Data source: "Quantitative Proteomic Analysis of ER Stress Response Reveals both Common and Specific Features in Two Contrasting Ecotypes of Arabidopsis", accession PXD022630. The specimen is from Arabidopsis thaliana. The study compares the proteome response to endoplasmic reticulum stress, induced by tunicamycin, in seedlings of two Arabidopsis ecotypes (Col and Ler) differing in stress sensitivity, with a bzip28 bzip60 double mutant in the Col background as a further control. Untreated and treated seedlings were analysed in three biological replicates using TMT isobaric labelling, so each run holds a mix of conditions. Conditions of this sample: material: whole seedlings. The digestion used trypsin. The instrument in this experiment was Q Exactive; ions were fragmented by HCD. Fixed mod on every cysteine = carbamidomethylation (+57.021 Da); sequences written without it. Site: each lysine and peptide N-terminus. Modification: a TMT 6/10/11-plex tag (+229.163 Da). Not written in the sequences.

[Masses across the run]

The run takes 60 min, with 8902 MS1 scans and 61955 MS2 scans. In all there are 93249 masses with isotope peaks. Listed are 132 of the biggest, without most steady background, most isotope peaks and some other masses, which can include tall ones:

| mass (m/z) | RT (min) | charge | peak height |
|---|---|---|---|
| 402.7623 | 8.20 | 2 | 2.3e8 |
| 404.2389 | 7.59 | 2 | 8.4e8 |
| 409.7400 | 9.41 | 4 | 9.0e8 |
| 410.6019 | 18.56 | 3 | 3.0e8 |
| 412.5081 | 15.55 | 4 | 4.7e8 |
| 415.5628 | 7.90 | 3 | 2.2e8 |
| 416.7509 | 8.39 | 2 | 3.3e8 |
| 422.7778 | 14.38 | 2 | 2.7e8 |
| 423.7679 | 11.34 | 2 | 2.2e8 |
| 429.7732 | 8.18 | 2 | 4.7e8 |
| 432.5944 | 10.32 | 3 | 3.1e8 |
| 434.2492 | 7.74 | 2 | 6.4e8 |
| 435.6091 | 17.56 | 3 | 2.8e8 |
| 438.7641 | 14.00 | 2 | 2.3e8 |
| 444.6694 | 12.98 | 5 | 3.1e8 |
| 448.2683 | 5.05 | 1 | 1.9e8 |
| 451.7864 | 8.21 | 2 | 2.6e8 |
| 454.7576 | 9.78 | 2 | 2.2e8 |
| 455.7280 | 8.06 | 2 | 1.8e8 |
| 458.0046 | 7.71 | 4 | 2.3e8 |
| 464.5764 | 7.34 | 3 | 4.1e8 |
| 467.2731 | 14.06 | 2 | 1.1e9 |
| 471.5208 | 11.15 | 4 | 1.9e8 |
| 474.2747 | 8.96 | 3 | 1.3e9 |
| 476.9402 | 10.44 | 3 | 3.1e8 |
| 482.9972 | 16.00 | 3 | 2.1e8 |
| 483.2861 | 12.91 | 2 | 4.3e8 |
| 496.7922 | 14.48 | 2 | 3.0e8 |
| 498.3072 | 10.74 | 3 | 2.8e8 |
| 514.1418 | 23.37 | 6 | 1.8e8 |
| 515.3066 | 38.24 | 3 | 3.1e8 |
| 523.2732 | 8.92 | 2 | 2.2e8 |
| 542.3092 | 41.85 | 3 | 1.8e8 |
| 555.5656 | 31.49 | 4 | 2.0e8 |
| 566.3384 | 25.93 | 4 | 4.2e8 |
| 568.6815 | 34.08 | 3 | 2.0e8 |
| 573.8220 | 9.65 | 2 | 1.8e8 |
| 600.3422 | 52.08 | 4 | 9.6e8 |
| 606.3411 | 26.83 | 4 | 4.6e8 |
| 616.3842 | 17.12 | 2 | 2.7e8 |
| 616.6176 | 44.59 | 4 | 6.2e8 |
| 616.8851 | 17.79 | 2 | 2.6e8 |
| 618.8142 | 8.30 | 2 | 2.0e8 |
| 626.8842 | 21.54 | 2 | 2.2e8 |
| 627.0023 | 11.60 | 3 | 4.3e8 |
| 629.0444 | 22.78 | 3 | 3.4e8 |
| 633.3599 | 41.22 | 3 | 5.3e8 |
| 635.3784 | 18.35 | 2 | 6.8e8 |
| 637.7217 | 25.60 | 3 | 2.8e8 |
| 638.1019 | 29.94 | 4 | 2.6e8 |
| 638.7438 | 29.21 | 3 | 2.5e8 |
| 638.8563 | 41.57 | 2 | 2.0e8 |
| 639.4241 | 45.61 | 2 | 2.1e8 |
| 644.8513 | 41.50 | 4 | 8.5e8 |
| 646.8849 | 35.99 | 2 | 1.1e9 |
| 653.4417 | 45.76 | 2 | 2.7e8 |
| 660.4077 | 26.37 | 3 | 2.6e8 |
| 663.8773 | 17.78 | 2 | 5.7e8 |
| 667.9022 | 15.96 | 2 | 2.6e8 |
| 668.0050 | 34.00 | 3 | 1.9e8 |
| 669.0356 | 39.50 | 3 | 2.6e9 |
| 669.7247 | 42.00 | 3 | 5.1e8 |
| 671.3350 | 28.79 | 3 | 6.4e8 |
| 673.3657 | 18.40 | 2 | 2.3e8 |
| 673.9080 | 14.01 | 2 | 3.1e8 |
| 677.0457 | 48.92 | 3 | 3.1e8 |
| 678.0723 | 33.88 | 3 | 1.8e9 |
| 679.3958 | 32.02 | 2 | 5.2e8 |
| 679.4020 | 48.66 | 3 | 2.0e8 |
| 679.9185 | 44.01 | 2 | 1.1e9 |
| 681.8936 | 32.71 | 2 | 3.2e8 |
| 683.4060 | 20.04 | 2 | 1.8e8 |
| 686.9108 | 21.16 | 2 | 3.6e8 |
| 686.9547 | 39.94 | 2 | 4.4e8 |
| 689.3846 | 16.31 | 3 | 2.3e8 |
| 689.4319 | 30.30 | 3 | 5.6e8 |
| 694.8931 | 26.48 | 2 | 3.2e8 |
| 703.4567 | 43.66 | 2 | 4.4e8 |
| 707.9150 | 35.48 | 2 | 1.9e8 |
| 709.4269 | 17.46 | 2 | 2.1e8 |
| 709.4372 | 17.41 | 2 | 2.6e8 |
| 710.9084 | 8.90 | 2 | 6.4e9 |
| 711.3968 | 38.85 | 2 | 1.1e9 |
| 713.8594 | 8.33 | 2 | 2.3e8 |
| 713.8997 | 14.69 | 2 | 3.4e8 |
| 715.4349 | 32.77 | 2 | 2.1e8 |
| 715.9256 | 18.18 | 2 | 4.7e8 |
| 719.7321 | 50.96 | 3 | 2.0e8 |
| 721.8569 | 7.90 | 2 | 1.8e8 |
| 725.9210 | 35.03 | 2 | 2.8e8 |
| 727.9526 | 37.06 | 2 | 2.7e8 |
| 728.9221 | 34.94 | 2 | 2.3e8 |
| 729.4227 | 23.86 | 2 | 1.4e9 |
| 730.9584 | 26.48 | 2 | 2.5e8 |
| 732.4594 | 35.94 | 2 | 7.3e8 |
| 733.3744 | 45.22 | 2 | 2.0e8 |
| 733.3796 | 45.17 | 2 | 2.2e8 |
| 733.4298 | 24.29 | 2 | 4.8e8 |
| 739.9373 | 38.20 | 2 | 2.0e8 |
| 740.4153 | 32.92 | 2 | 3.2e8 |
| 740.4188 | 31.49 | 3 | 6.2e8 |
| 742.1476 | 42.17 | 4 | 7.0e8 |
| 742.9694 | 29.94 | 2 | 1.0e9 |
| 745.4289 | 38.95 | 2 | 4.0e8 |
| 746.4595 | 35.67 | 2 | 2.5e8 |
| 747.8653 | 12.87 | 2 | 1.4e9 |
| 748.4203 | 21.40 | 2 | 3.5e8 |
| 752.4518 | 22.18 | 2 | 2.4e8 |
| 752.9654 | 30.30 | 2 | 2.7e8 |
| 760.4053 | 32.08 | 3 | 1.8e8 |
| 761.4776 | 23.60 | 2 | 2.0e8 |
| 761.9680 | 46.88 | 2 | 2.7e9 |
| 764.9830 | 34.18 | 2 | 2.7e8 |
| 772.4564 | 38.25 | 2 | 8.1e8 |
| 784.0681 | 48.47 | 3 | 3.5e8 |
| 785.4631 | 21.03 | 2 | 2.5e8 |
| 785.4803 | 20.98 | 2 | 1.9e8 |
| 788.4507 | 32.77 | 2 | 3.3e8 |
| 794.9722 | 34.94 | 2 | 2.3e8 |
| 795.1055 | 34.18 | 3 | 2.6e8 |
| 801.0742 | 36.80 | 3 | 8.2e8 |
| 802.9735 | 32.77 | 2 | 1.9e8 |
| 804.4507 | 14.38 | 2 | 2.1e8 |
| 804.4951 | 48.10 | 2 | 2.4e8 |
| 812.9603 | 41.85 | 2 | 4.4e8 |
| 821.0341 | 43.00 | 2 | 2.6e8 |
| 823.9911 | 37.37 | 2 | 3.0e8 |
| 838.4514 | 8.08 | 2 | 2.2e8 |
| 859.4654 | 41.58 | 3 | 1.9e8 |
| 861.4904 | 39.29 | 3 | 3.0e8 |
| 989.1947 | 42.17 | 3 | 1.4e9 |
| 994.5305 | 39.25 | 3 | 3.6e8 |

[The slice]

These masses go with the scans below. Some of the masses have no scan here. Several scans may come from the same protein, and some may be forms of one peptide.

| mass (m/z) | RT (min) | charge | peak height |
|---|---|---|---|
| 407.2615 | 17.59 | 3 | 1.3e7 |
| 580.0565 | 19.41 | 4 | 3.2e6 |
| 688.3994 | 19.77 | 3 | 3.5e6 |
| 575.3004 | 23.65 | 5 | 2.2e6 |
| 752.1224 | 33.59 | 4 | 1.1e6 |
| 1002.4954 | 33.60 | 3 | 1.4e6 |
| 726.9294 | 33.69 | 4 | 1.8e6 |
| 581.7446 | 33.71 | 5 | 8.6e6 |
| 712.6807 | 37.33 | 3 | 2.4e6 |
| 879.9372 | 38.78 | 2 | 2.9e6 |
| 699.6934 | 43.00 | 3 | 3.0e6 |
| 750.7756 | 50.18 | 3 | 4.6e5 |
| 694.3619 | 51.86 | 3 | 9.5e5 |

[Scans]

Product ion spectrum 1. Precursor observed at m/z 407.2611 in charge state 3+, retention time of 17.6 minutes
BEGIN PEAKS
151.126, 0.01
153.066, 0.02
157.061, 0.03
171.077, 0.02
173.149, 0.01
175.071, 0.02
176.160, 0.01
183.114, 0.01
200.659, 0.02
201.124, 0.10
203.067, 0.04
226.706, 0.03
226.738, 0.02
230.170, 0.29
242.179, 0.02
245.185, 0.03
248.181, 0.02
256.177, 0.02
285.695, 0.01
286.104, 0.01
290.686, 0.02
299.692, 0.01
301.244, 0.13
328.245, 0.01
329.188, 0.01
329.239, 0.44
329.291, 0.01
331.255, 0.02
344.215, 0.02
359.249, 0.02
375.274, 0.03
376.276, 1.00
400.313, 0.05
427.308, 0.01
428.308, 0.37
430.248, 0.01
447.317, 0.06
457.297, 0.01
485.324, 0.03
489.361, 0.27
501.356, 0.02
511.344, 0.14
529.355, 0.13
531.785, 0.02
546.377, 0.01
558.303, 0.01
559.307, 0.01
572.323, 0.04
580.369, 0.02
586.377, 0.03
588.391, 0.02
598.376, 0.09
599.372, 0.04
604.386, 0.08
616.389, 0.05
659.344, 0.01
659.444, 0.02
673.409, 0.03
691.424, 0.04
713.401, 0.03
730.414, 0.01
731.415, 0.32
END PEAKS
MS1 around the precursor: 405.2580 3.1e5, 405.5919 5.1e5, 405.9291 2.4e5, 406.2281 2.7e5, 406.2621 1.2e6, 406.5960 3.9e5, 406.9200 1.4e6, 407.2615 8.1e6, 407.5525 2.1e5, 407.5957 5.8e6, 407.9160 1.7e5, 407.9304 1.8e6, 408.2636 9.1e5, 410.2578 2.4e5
Interpreted peaks:
175.071	int SD-CO
183.114	int VT-H2O
201.124	int VT
203.067	int SD
230.170	cleaved tag
245.185	y(2)++
301.244	a(1)
329.239	b(1)
359.249	y(1)-NH3
376.276	y(1)
400.313	a(2)
428.308	b(2)
489.361	y(2)
501.356	a(3)
511.344	b(3)-H2O
529.355	b(3)
586.377	y(3)-H2O
588.391	a(4)
598.376	b(4)-H2O
599.372	b(4)-H2O isotope
604.386	y(3)
616.389	b(4)
673.409	y(4)-H2O
691.424	y(4)
713.401	b(5)-H2O
731.415	b(5)
Sequences that fit:
1) VVTSDLK (90%)
Source protein: Glycine dehydrogenase (decarboxylating) 1, mitochondrial (GLDP1, Q94B78)

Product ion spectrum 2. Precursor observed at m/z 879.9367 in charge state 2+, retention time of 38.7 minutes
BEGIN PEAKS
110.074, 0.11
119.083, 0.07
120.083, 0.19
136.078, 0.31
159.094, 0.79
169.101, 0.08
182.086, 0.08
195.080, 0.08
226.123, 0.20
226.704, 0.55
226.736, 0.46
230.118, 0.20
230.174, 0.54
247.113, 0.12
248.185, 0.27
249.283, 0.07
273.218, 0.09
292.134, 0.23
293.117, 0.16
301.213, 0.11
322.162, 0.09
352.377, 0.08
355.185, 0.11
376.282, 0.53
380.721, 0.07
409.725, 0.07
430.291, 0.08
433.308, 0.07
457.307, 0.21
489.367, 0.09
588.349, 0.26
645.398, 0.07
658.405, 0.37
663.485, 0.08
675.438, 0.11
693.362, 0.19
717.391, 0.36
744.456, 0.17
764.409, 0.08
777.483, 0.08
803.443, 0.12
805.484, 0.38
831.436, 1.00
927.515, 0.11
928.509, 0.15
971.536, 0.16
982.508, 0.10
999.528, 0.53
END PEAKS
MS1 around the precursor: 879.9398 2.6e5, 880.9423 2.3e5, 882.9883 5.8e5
Interpreted peaks:
136.078	Y immonium
159.094	W immonium
182.086	y(1)
230.174	cleaved tag
292.134	y(2)-H2O
293.117	y(2)-NH3
355.185	int PAW
457.307	b(2)
588.349	b(3)
717.391	b(4)
803.443	a(5)
831.436	b(5)
928.509	b(6)
971.536	a(7)
982.508	b(7)-NH3
999.528	b(7)
Sequences that fit:
1) NIMENPAWYTQY (99%)
Source protein: Glycine dehydrogenase (decarboxylating) 1, mitochondrial (GLDP1, Q94B78) (or a close relative)

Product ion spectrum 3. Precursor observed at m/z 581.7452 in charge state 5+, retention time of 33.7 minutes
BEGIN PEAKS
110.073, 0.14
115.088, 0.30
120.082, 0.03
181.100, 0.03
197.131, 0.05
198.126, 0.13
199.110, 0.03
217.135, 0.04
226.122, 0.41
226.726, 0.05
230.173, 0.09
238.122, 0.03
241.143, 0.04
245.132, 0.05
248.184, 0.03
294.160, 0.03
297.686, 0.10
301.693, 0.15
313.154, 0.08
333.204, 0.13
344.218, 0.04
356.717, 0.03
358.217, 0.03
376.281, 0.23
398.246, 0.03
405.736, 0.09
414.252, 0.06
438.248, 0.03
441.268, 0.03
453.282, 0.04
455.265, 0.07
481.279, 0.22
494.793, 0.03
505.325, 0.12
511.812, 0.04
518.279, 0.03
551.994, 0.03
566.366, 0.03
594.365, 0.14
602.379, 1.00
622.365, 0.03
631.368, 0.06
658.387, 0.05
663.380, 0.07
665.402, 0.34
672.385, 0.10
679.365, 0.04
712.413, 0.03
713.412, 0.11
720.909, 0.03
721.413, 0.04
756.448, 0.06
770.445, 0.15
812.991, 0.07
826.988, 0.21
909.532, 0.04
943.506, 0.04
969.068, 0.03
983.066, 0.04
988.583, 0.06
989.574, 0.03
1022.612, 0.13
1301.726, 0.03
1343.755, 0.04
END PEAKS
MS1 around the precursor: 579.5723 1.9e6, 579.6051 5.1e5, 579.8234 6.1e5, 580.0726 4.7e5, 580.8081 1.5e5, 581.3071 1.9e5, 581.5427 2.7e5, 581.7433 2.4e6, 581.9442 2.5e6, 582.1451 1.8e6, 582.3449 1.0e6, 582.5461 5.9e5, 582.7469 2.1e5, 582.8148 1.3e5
Interpreted peaks:
110.073	H immonium
120.082	F immonium
181.100	int PT-H2O
197.131	int PV
198.126	int PQ-CO
199.110	int PT
217.135	int PF-CO
226.122	int PQ
230.173	cleaved tag
241.143	b(2)++
245.132	int PF
297.686	b(3)++
301.693	y(3)++
313.154	int PTGG
333.204	b(4)++
344.218	b(1)
356.717	y(4)-H2O++
358.217	int PFL
376.281	y(1)
405.736	y(5)-NH3++
414.252	y(5)++
453.282	a(2)
455.265	b(6)++
481.279	b(2)
505.325	y(2)
511.812	b(7)++
518.279	int PSHPV
566.366	a(3)
594.365	b(3)
602.379	y(3)
631.368	int PSHPVI
663.380	b(10)-H2O++
665.402	b(4)
672.385	b(10)++
679.365	int PFLPSH
713.412	y(4)-NH3
720.909	b(11)++
721.413	b(11)++ isotope
770.445	b(12)++
826.988	b(13)++
909.532	b(6)
983.066	b(17)++
989.574	y(17)-H2O++
1022.612	b(7)
1343.755	b(10)
Sequences that fit:
1) NHLAPFLPSHPVIPTGGIPQPEK (99%)
Source protein: Glycine dehydrogenase (decarboxylating) 1, mitochondrial (GLDP1, Q94B78)

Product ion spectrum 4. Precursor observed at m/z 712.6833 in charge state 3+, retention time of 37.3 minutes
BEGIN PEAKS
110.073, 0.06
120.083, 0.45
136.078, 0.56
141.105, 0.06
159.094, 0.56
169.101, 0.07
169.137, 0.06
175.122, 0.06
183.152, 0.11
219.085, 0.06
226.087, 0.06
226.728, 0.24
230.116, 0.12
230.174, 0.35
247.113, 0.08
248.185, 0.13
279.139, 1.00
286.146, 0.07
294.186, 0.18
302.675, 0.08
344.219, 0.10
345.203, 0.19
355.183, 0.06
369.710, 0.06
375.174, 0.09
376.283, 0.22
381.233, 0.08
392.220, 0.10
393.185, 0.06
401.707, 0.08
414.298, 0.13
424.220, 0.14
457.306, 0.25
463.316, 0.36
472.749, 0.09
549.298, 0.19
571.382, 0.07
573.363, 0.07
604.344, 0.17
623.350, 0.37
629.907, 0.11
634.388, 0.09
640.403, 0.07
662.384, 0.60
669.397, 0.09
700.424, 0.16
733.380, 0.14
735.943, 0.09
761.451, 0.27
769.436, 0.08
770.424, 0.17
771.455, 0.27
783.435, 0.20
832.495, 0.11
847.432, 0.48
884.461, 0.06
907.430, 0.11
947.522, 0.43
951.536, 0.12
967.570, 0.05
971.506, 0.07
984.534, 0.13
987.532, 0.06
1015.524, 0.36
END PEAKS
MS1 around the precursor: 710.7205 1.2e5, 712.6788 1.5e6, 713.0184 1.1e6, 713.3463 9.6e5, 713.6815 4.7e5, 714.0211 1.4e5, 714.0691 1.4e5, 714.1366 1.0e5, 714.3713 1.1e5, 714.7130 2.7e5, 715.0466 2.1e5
Interpreted peaks:
136.078	Y immonium
159.094	W immonium
230.174	cleaved tag
279.139	y(2)
344.219	b(1)
355.183	int PAW
375.174	int YTQ-H2O
393.185	int YTQ
457.306	b(2)
604.344	b(3)
669.397	b(4)-CH4SO
733.380	b(4)
783.435	b(5)-CH4SO
847.432	b(5)
951.536	b(7)-CH4SO
987.532	a(7)
1015.524	b(7)
Sequences that fit:
1) NIM(ox)ENPAWYTQYTPY (99%)
Source protein: Glycine dehydrogenase (decarboxylating) 1, mitochondrial (GLDP1, Q94B78) (or a close relative)

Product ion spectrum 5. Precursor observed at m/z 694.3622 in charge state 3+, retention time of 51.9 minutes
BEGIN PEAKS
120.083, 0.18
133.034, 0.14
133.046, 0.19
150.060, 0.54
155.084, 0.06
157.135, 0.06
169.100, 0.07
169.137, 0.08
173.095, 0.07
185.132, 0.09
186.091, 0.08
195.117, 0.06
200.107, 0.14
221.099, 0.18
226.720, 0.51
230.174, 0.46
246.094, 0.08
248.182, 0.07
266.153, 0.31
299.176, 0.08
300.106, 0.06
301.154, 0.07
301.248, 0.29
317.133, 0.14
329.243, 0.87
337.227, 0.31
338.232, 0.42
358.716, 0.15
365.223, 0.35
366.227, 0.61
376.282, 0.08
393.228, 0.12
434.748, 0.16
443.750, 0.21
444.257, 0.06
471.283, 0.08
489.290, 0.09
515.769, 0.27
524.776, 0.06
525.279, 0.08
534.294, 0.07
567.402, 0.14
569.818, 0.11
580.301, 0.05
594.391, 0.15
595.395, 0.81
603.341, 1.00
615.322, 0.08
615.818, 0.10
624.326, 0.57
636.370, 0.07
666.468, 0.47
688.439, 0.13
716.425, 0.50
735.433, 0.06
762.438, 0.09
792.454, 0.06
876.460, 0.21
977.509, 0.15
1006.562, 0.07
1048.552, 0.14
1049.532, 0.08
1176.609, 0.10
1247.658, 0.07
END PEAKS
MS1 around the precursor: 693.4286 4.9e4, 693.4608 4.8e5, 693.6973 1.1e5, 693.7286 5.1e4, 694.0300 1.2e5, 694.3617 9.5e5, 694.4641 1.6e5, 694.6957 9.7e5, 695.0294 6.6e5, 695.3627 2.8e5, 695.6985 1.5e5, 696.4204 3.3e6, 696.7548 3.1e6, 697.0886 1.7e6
Interpreted peaks:
133.046	C(cam) immonium
150.060	y(1)
221.099	y(2)
230.174	cleaved tag
299.176	int LAN
301.154	int TAQ
317.133	int ANM
471.283	b(3)-H2O
603.341	b(4)
688.439	a(5)
716.425	b(5)
876.460	b(6)
977.509	b(7)
1048.552	b(8)
1176.609	b(9)
1247.658	b(10)
Sequences that fit:
1) ATSNICTAQALLANMAAM (99%)
Source protein: Glycine dehydrogenase (decarboxylating) 1, mitochondrial (GLDP1, Q94B78)

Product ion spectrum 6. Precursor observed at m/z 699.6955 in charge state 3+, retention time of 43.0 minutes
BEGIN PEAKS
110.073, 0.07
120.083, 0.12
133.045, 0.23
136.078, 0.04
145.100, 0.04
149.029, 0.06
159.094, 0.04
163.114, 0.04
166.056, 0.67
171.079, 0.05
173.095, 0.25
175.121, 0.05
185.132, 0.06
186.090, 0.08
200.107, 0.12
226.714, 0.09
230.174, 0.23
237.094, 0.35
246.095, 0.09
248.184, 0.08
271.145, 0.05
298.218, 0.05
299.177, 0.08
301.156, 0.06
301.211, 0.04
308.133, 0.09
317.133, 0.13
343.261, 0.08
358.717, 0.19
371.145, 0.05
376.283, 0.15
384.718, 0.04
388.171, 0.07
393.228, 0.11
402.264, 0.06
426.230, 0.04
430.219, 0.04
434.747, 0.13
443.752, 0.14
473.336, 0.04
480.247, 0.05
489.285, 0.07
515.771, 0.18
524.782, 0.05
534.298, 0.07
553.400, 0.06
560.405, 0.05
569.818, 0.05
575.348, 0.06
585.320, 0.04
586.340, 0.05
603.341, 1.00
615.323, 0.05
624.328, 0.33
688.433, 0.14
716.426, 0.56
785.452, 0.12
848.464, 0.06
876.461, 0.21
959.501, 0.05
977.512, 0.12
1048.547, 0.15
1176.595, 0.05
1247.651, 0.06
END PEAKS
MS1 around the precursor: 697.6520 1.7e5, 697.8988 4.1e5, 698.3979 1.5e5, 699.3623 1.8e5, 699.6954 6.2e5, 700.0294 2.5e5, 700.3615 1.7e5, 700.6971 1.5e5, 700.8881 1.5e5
Compared with scan 5, the neutral mass is about 16.00 Da heavier. Shared peaks include scan 5's b(4), b(5), b(6), b(7), b(8) and b(10). Shifted by that mass: that scan's y(1) to 166.056, y(2) to 237.094.
Interpreted peaks:
133.045	C(cam) immonium
166.056	y(1)
173.095	y(2)-CH4SO
185.132	int AL
186.090	int AN
200.107	int AQ
230.174	cleaved tag
237.094	y(2)
246.095	int NM
271.145	int AQA
298.218	int ALL
299.177	int LAN
301.156	int TAQ
301.211	b(1)
308.133	y(3)
317.133	int ANM
388.171	int NIC
402.264	b(2)
430.219	int LANM
575.348	a(4)
603.341	b(4)
688.433	a(5)
716.426	b(5)
848.464	a(6)
876.461	b(6)
959.501	b(7)-H2O
977.512	b(7)
1048.547	b(8)
1247.651	b(10)
Sequences that fit:
1) ATSNICTAQALLANMAAM(ox) (99%)
Source protein: Glycine dehydrogenase (decarboxylating) 1, mitochondrial (GLDP1, Q94B78)

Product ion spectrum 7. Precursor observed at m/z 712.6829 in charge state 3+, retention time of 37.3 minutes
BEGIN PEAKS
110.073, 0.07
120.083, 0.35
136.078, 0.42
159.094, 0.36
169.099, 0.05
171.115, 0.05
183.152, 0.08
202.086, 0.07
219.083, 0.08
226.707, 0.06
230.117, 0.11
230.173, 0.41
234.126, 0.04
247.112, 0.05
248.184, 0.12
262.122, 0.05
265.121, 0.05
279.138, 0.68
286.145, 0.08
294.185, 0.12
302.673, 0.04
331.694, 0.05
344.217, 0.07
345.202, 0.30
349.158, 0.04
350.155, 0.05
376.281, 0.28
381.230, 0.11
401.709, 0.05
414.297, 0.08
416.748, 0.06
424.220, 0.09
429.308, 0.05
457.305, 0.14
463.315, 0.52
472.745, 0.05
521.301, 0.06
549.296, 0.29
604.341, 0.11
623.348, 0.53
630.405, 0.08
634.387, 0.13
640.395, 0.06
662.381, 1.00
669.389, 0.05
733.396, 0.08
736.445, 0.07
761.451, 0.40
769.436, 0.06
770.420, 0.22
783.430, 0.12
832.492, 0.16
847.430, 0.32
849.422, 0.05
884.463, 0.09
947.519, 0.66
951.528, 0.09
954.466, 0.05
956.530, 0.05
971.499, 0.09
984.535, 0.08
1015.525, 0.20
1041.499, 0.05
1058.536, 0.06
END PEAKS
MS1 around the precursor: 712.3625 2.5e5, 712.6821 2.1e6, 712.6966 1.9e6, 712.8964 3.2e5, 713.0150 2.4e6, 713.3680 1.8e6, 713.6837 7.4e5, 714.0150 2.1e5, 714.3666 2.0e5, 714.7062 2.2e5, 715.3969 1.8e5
Same precursor as scan 4 and at about the same time. Recurring here: that scan's b(1), b(2), b(3), b(5), b(7) and y(2).
Interpreted peaks:
136.078	Y immonium
159.094	W immonium
230.173	cleaved tag
279.138	y(2)
344.217	b(1)
429.308	a(2)
457.305	b(2)
604.341	b(3)
669.389	b(4)-CH4SO
783.430	b(5)-CH4SO
847.430	b(5)
951.528	b(7)-CH4SO
1015.525	b(7)
Sequences that fit:
1) NIM(ox)ENPAWYTQYTPY (99%)
Source protein: Glycine dehydrogenase (decarboxylating) 1, mitochondrial (GLDP1, Q94B78) (or a close relative)

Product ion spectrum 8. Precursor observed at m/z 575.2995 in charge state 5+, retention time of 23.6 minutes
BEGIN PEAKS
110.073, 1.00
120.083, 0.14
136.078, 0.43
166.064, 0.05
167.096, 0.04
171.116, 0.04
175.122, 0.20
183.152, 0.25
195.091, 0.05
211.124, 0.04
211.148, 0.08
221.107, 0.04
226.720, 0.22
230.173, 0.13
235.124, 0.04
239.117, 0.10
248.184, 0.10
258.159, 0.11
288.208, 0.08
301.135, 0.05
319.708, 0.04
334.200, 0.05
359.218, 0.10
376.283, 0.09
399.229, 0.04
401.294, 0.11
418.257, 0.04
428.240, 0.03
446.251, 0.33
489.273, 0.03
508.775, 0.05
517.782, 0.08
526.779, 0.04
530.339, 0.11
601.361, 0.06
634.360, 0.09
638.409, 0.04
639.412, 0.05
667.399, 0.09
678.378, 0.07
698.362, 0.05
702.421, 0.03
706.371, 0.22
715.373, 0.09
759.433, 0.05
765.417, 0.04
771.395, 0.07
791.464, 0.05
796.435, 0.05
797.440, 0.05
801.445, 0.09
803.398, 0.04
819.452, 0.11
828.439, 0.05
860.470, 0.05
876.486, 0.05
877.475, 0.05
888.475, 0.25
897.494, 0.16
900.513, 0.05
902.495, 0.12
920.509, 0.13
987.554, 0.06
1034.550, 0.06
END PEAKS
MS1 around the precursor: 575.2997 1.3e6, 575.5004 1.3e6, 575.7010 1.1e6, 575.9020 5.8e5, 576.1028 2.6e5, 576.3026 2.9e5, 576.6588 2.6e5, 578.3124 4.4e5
Interpreted peaks:
110.073	H immonium
120.083	F immonium
136.078	Y immonium
175.122	y(1)
183.152	int PI-CO
211.124	int TH-CO
211.148	int PI
221.107	int TH-H2O
230.173	cleaved tag
235.124	int HP
239.117	int TH
288.208	y(2)
301.135	int YH
334.200	y(5)++
359.218	b(1)
401.294	y(3)
418.257	a(2)
428.240	b(2)-H2O
446.251	b(2)
508.775	y(8)-H2O++
517.782	y(8)++
530.339	y(4)
634.360	b(9)++
667.399	y(5)
678.378	a(4)
706.371	b(4)
771.395	y(12)-CH4SO++
791.464	a(5)
796.435	y(6)
801.445	b(5)-H2O
803.398	y(12)++
819.452	b(5)
897.494	y(7)
902.495	b(6)-H2O
920.509	b(6)
1034.550	y(8)
Sequences that fit:
1) ESPYLTHPIFNM(ox)YHTEHELLR (99%)
Source protein: Glycine dehydrogenase (decarboxylating) 1, mitochondrial (GLDP1, Q94B78) (or a close relative)

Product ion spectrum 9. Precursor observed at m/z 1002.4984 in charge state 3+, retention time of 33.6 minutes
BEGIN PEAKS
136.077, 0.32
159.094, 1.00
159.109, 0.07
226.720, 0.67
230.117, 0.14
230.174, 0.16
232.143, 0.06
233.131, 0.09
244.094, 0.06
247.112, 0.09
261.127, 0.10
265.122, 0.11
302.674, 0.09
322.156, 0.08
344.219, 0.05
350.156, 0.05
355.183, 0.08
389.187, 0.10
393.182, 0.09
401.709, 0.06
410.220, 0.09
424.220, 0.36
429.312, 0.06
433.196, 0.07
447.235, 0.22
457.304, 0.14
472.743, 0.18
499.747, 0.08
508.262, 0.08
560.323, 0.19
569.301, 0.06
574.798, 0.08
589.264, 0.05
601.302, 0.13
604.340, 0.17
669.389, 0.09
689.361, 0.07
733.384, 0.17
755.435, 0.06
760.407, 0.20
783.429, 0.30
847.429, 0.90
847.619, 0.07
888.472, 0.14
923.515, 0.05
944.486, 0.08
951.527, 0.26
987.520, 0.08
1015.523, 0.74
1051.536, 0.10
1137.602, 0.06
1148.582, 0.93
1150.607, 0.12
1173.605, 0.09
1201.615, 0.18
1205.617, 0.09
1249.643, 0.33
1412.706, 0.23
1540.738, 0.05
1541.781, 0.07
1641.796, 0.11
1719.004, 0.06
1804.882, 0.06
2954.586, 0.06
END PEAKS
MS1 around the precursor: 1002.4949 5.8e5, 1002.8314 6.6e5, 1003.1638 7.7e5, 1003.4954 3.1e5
Compared with scan 4, the neutral mass is about 869.45 Da heavier. Recurring here: that scan's b(1), b(2), b(3), b(4), b(5) and b(7). Shifted by that mass: that scan's y(2) to 1148.582 (y(10) here).
Interpreted peaks:
136.077	Y immonium
159.094	W immonium
230.117	int TQ
230.174	cleaved tag
232.143	y(2)
233.131	int IM(ox)-CO
244.094	int EN
247.112	int YT-H2O
261.127	int IM(ox)
265.122	int YT
322.156	int WY-CO
344.219	b(1)
350.156	int WY
355.183	int PAW
389.187	int PYQ
393.182	int YTQ
429.312	a(2)
447.235	y(4)
457.304	b(2)
560.323	y(5)
574.798	y(10)++
589.264	int PYQAE
604.340	b(3)
669.389	b(4)-CH4SO
689.361	y(6)
733.384	b(4)
760.407	y(7)
783.429	b(5)-CH4SO
847.429	b(5)
888.472	y(8)
944.486	b(6)
951.527	b(7)-CH4SO
987.520	a(7)
1015.523	b(7)
1051.536	y(9)
1137.602	b(8)-CH4SO
1148.582	y(10)
1173.605	a(8)
1201.615	b(8)
1249.643	y(11)
1412.706	y(12)
1540.738	y(13)
1641.796	y(14)
1804.882	y(15)
Sequences that fit:
1) NIM(ox)ENPAWYTQYTPYQAEISQGR (99%)
Source protein: Glycine dehydrogenase (decarboxylating) 1, mitochondrial (GLDP1, Q94B78) (or a close relative)

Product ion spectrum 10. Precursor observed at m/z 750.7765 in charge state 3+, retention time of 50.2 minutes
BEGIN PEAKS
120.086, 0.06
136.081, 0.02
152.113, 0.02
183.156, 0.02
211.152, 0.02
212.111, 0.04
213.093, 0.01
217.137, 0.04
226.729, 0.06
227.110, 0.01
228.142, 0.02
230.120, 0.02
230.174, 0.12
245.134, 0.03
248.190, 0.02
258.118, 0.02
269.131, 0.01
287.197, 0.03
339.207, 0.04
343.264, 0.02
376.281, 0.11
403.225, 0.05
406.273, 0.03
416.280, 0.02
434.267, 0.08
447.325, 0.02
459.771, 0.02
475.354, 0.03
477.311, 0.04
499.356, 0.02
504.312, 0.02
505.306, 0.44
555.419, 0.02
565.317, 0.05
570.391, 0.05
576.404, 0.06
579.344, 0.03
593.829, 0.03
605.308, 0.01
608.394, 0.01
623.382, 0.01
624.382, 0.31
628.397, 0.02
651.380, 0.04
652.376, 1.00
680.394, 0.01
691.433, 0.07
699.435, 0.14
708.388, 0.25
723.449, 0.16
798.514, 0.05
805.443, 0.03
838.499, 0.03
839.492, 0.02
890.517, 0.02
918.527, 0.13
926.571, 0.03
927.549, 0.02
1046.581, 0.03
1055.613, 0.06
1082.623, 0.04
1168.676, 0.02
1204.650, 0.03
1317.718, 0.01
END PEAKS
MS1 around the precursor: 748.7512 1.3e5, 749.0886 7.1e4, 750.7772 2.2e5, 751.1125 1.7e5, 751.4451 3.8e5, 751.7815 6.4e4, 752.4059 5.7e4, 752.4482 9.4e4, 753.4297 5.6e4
Interpreted peaks:
120.086	F immonium
230.174	cleaved tag
343.264	b(1)
376.281	y(1)
475.354	y(2)
499.356	b(3)
570.391	b(4)
576.404	y(3)
691.433	y(4)
699.435	b(5)
798.514	b(6)
838.499	y(5)
839.492	y(5) isotope
926.571	b(7)
1055.613	b(8)
1082.623	y(7)
1168.676	b(9)
Sequences that fit:
1) LGVAEVQELPFFDTVK (99%)
Source protein: Glycine dehydrogenase (decarboxylating) 1, mitochondrial (GLDP1, Q94B78)

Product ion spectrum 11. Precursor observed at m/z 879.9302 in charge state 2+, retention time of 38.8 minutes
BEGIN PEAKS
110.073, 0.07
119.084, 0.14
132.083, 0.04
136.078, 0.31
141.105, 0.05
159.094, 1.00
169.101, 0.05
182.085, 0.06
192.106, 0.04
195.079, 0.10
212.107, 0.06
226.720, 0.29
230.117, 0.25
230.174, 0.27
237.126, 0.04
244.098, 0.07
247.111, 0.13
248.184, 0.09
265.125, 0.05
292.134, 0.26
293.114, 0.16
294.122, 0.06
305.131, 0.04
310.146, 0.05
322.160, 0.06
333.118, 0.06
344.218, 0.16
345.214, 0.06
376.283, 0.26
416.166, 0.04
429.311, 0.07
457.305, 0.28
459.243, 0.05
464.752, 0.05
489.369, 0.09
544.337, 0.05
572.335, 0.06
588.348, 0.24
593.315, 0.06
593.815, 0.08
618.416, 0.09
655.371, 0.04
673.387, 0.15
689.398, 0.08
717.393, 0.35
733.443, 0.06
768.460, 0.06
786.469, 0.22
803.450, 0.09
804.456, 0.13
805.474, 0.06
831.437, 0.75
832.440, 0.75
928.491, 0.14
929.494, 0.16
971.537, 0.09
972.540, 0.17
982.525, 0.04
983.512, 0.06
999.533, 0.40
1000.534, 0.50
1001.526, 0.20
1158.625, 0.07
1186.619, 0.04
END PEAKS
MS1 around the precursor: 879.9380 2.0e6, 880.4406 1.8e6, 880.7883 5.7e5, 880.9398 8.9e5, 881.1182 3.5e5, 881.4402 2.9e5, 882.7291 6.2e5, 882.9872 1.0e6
The same precursor as scan 2 and at about the same time. Shared peaks include scan 2's b(2), b(3), b(4), b(5), b(6), b(7) and y(1).
Interpreted peaks:
136.078	Y immonium
141.105	int PA-CO
159.094	W immonium
169.101	int PA
182.085	y(1)
212.107	int NP
230.117	int TQ
230.174	cleaved tag
237.126	int YT-CO
244.098	int EN
247.111	int YT-H2O
265.125	int YT
292.134	y(2)-H2O
293.114	y(2)-NH3
294.122	y(2)-NH3 isotope
310.146	y(2)
344.218	b(1)
429.311	a(2)
457.305	b(2)
588.348	b(3)
689.398	a(4)
717.393	b(4)
803.450	a(5)
831.437	b(5)
832.440	b(5) isotope
928.491	b(6)
929.494	b(6) isotope
971.537	a(7)
999.533	b(7)
1000.534	b(7) isotope
1001.526	b(7) 2nd isotope
Sequences that fit:
1) NIMENPAWYTQY (99%)
Source protein: Glycine dehydrogenase (decarboxylating) 1, mitochondrial (GLDP1, Q94B78) (or a close relative)

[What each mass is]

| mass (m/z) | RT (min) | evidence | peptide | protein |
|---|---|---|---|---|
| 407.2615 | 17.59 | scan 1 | VVTSDLK | GLDP1 |
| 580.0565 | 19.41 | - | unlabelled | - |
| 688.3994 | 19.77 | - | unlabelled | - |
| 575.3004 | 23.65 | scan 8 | ESPYLTHPIFNM(ox)YHTEHELLR | GLDP1 (or a close relative) |
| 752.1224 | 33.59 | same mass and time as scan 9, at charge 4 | NIM(ox)ENPAWYTQYTPYQAEISQGR | GLDP1 (or a close relative) |
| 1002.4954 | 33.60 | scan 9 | NIM(ox)ENPAWYTQYTPYQAEISQGR | GLDP1 (or a close relative) |
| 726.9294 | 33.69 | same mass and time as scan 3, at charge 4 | NHLAPFLPSHPVIPTGGIPQPEK | GLDP1 |
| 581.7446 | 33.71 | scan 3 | NHLAPFLPSHPVIPTGGIPQPEK | GLDP1 |
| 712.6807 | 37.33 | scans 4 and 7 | NIM(ox)ENPAWYTQYTPY | GLDP1 (or a close relative) |
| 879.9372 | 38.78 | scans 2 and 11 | NIMENPAWYTQY | GLDP1 (or a close relative) |
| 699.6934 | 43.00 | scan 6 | ATSNICTAQALLANMAAM(ox) | GLDP1 |
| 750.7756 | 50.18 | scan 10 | LGVAEVQELPFFDTVK | GLDP1 |
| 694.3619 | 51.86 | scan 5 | ATSNICTAQALLANMAAM | GLDP1 |

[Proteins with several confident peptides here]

- Scans 1, 2, 3, 4, 5, 6, 7, 8, 9, 10 and 11: 8 peptides of Glycine dehydrogenase (decarboxylating) 1, mitochondrial (GLDP1, Q94B78). These scans cover residues 168-190, 264-270, 397-414, 445-460, 536-556 and 794-816 of its 1037 residues. 4 of the peptides could also come from a close relative.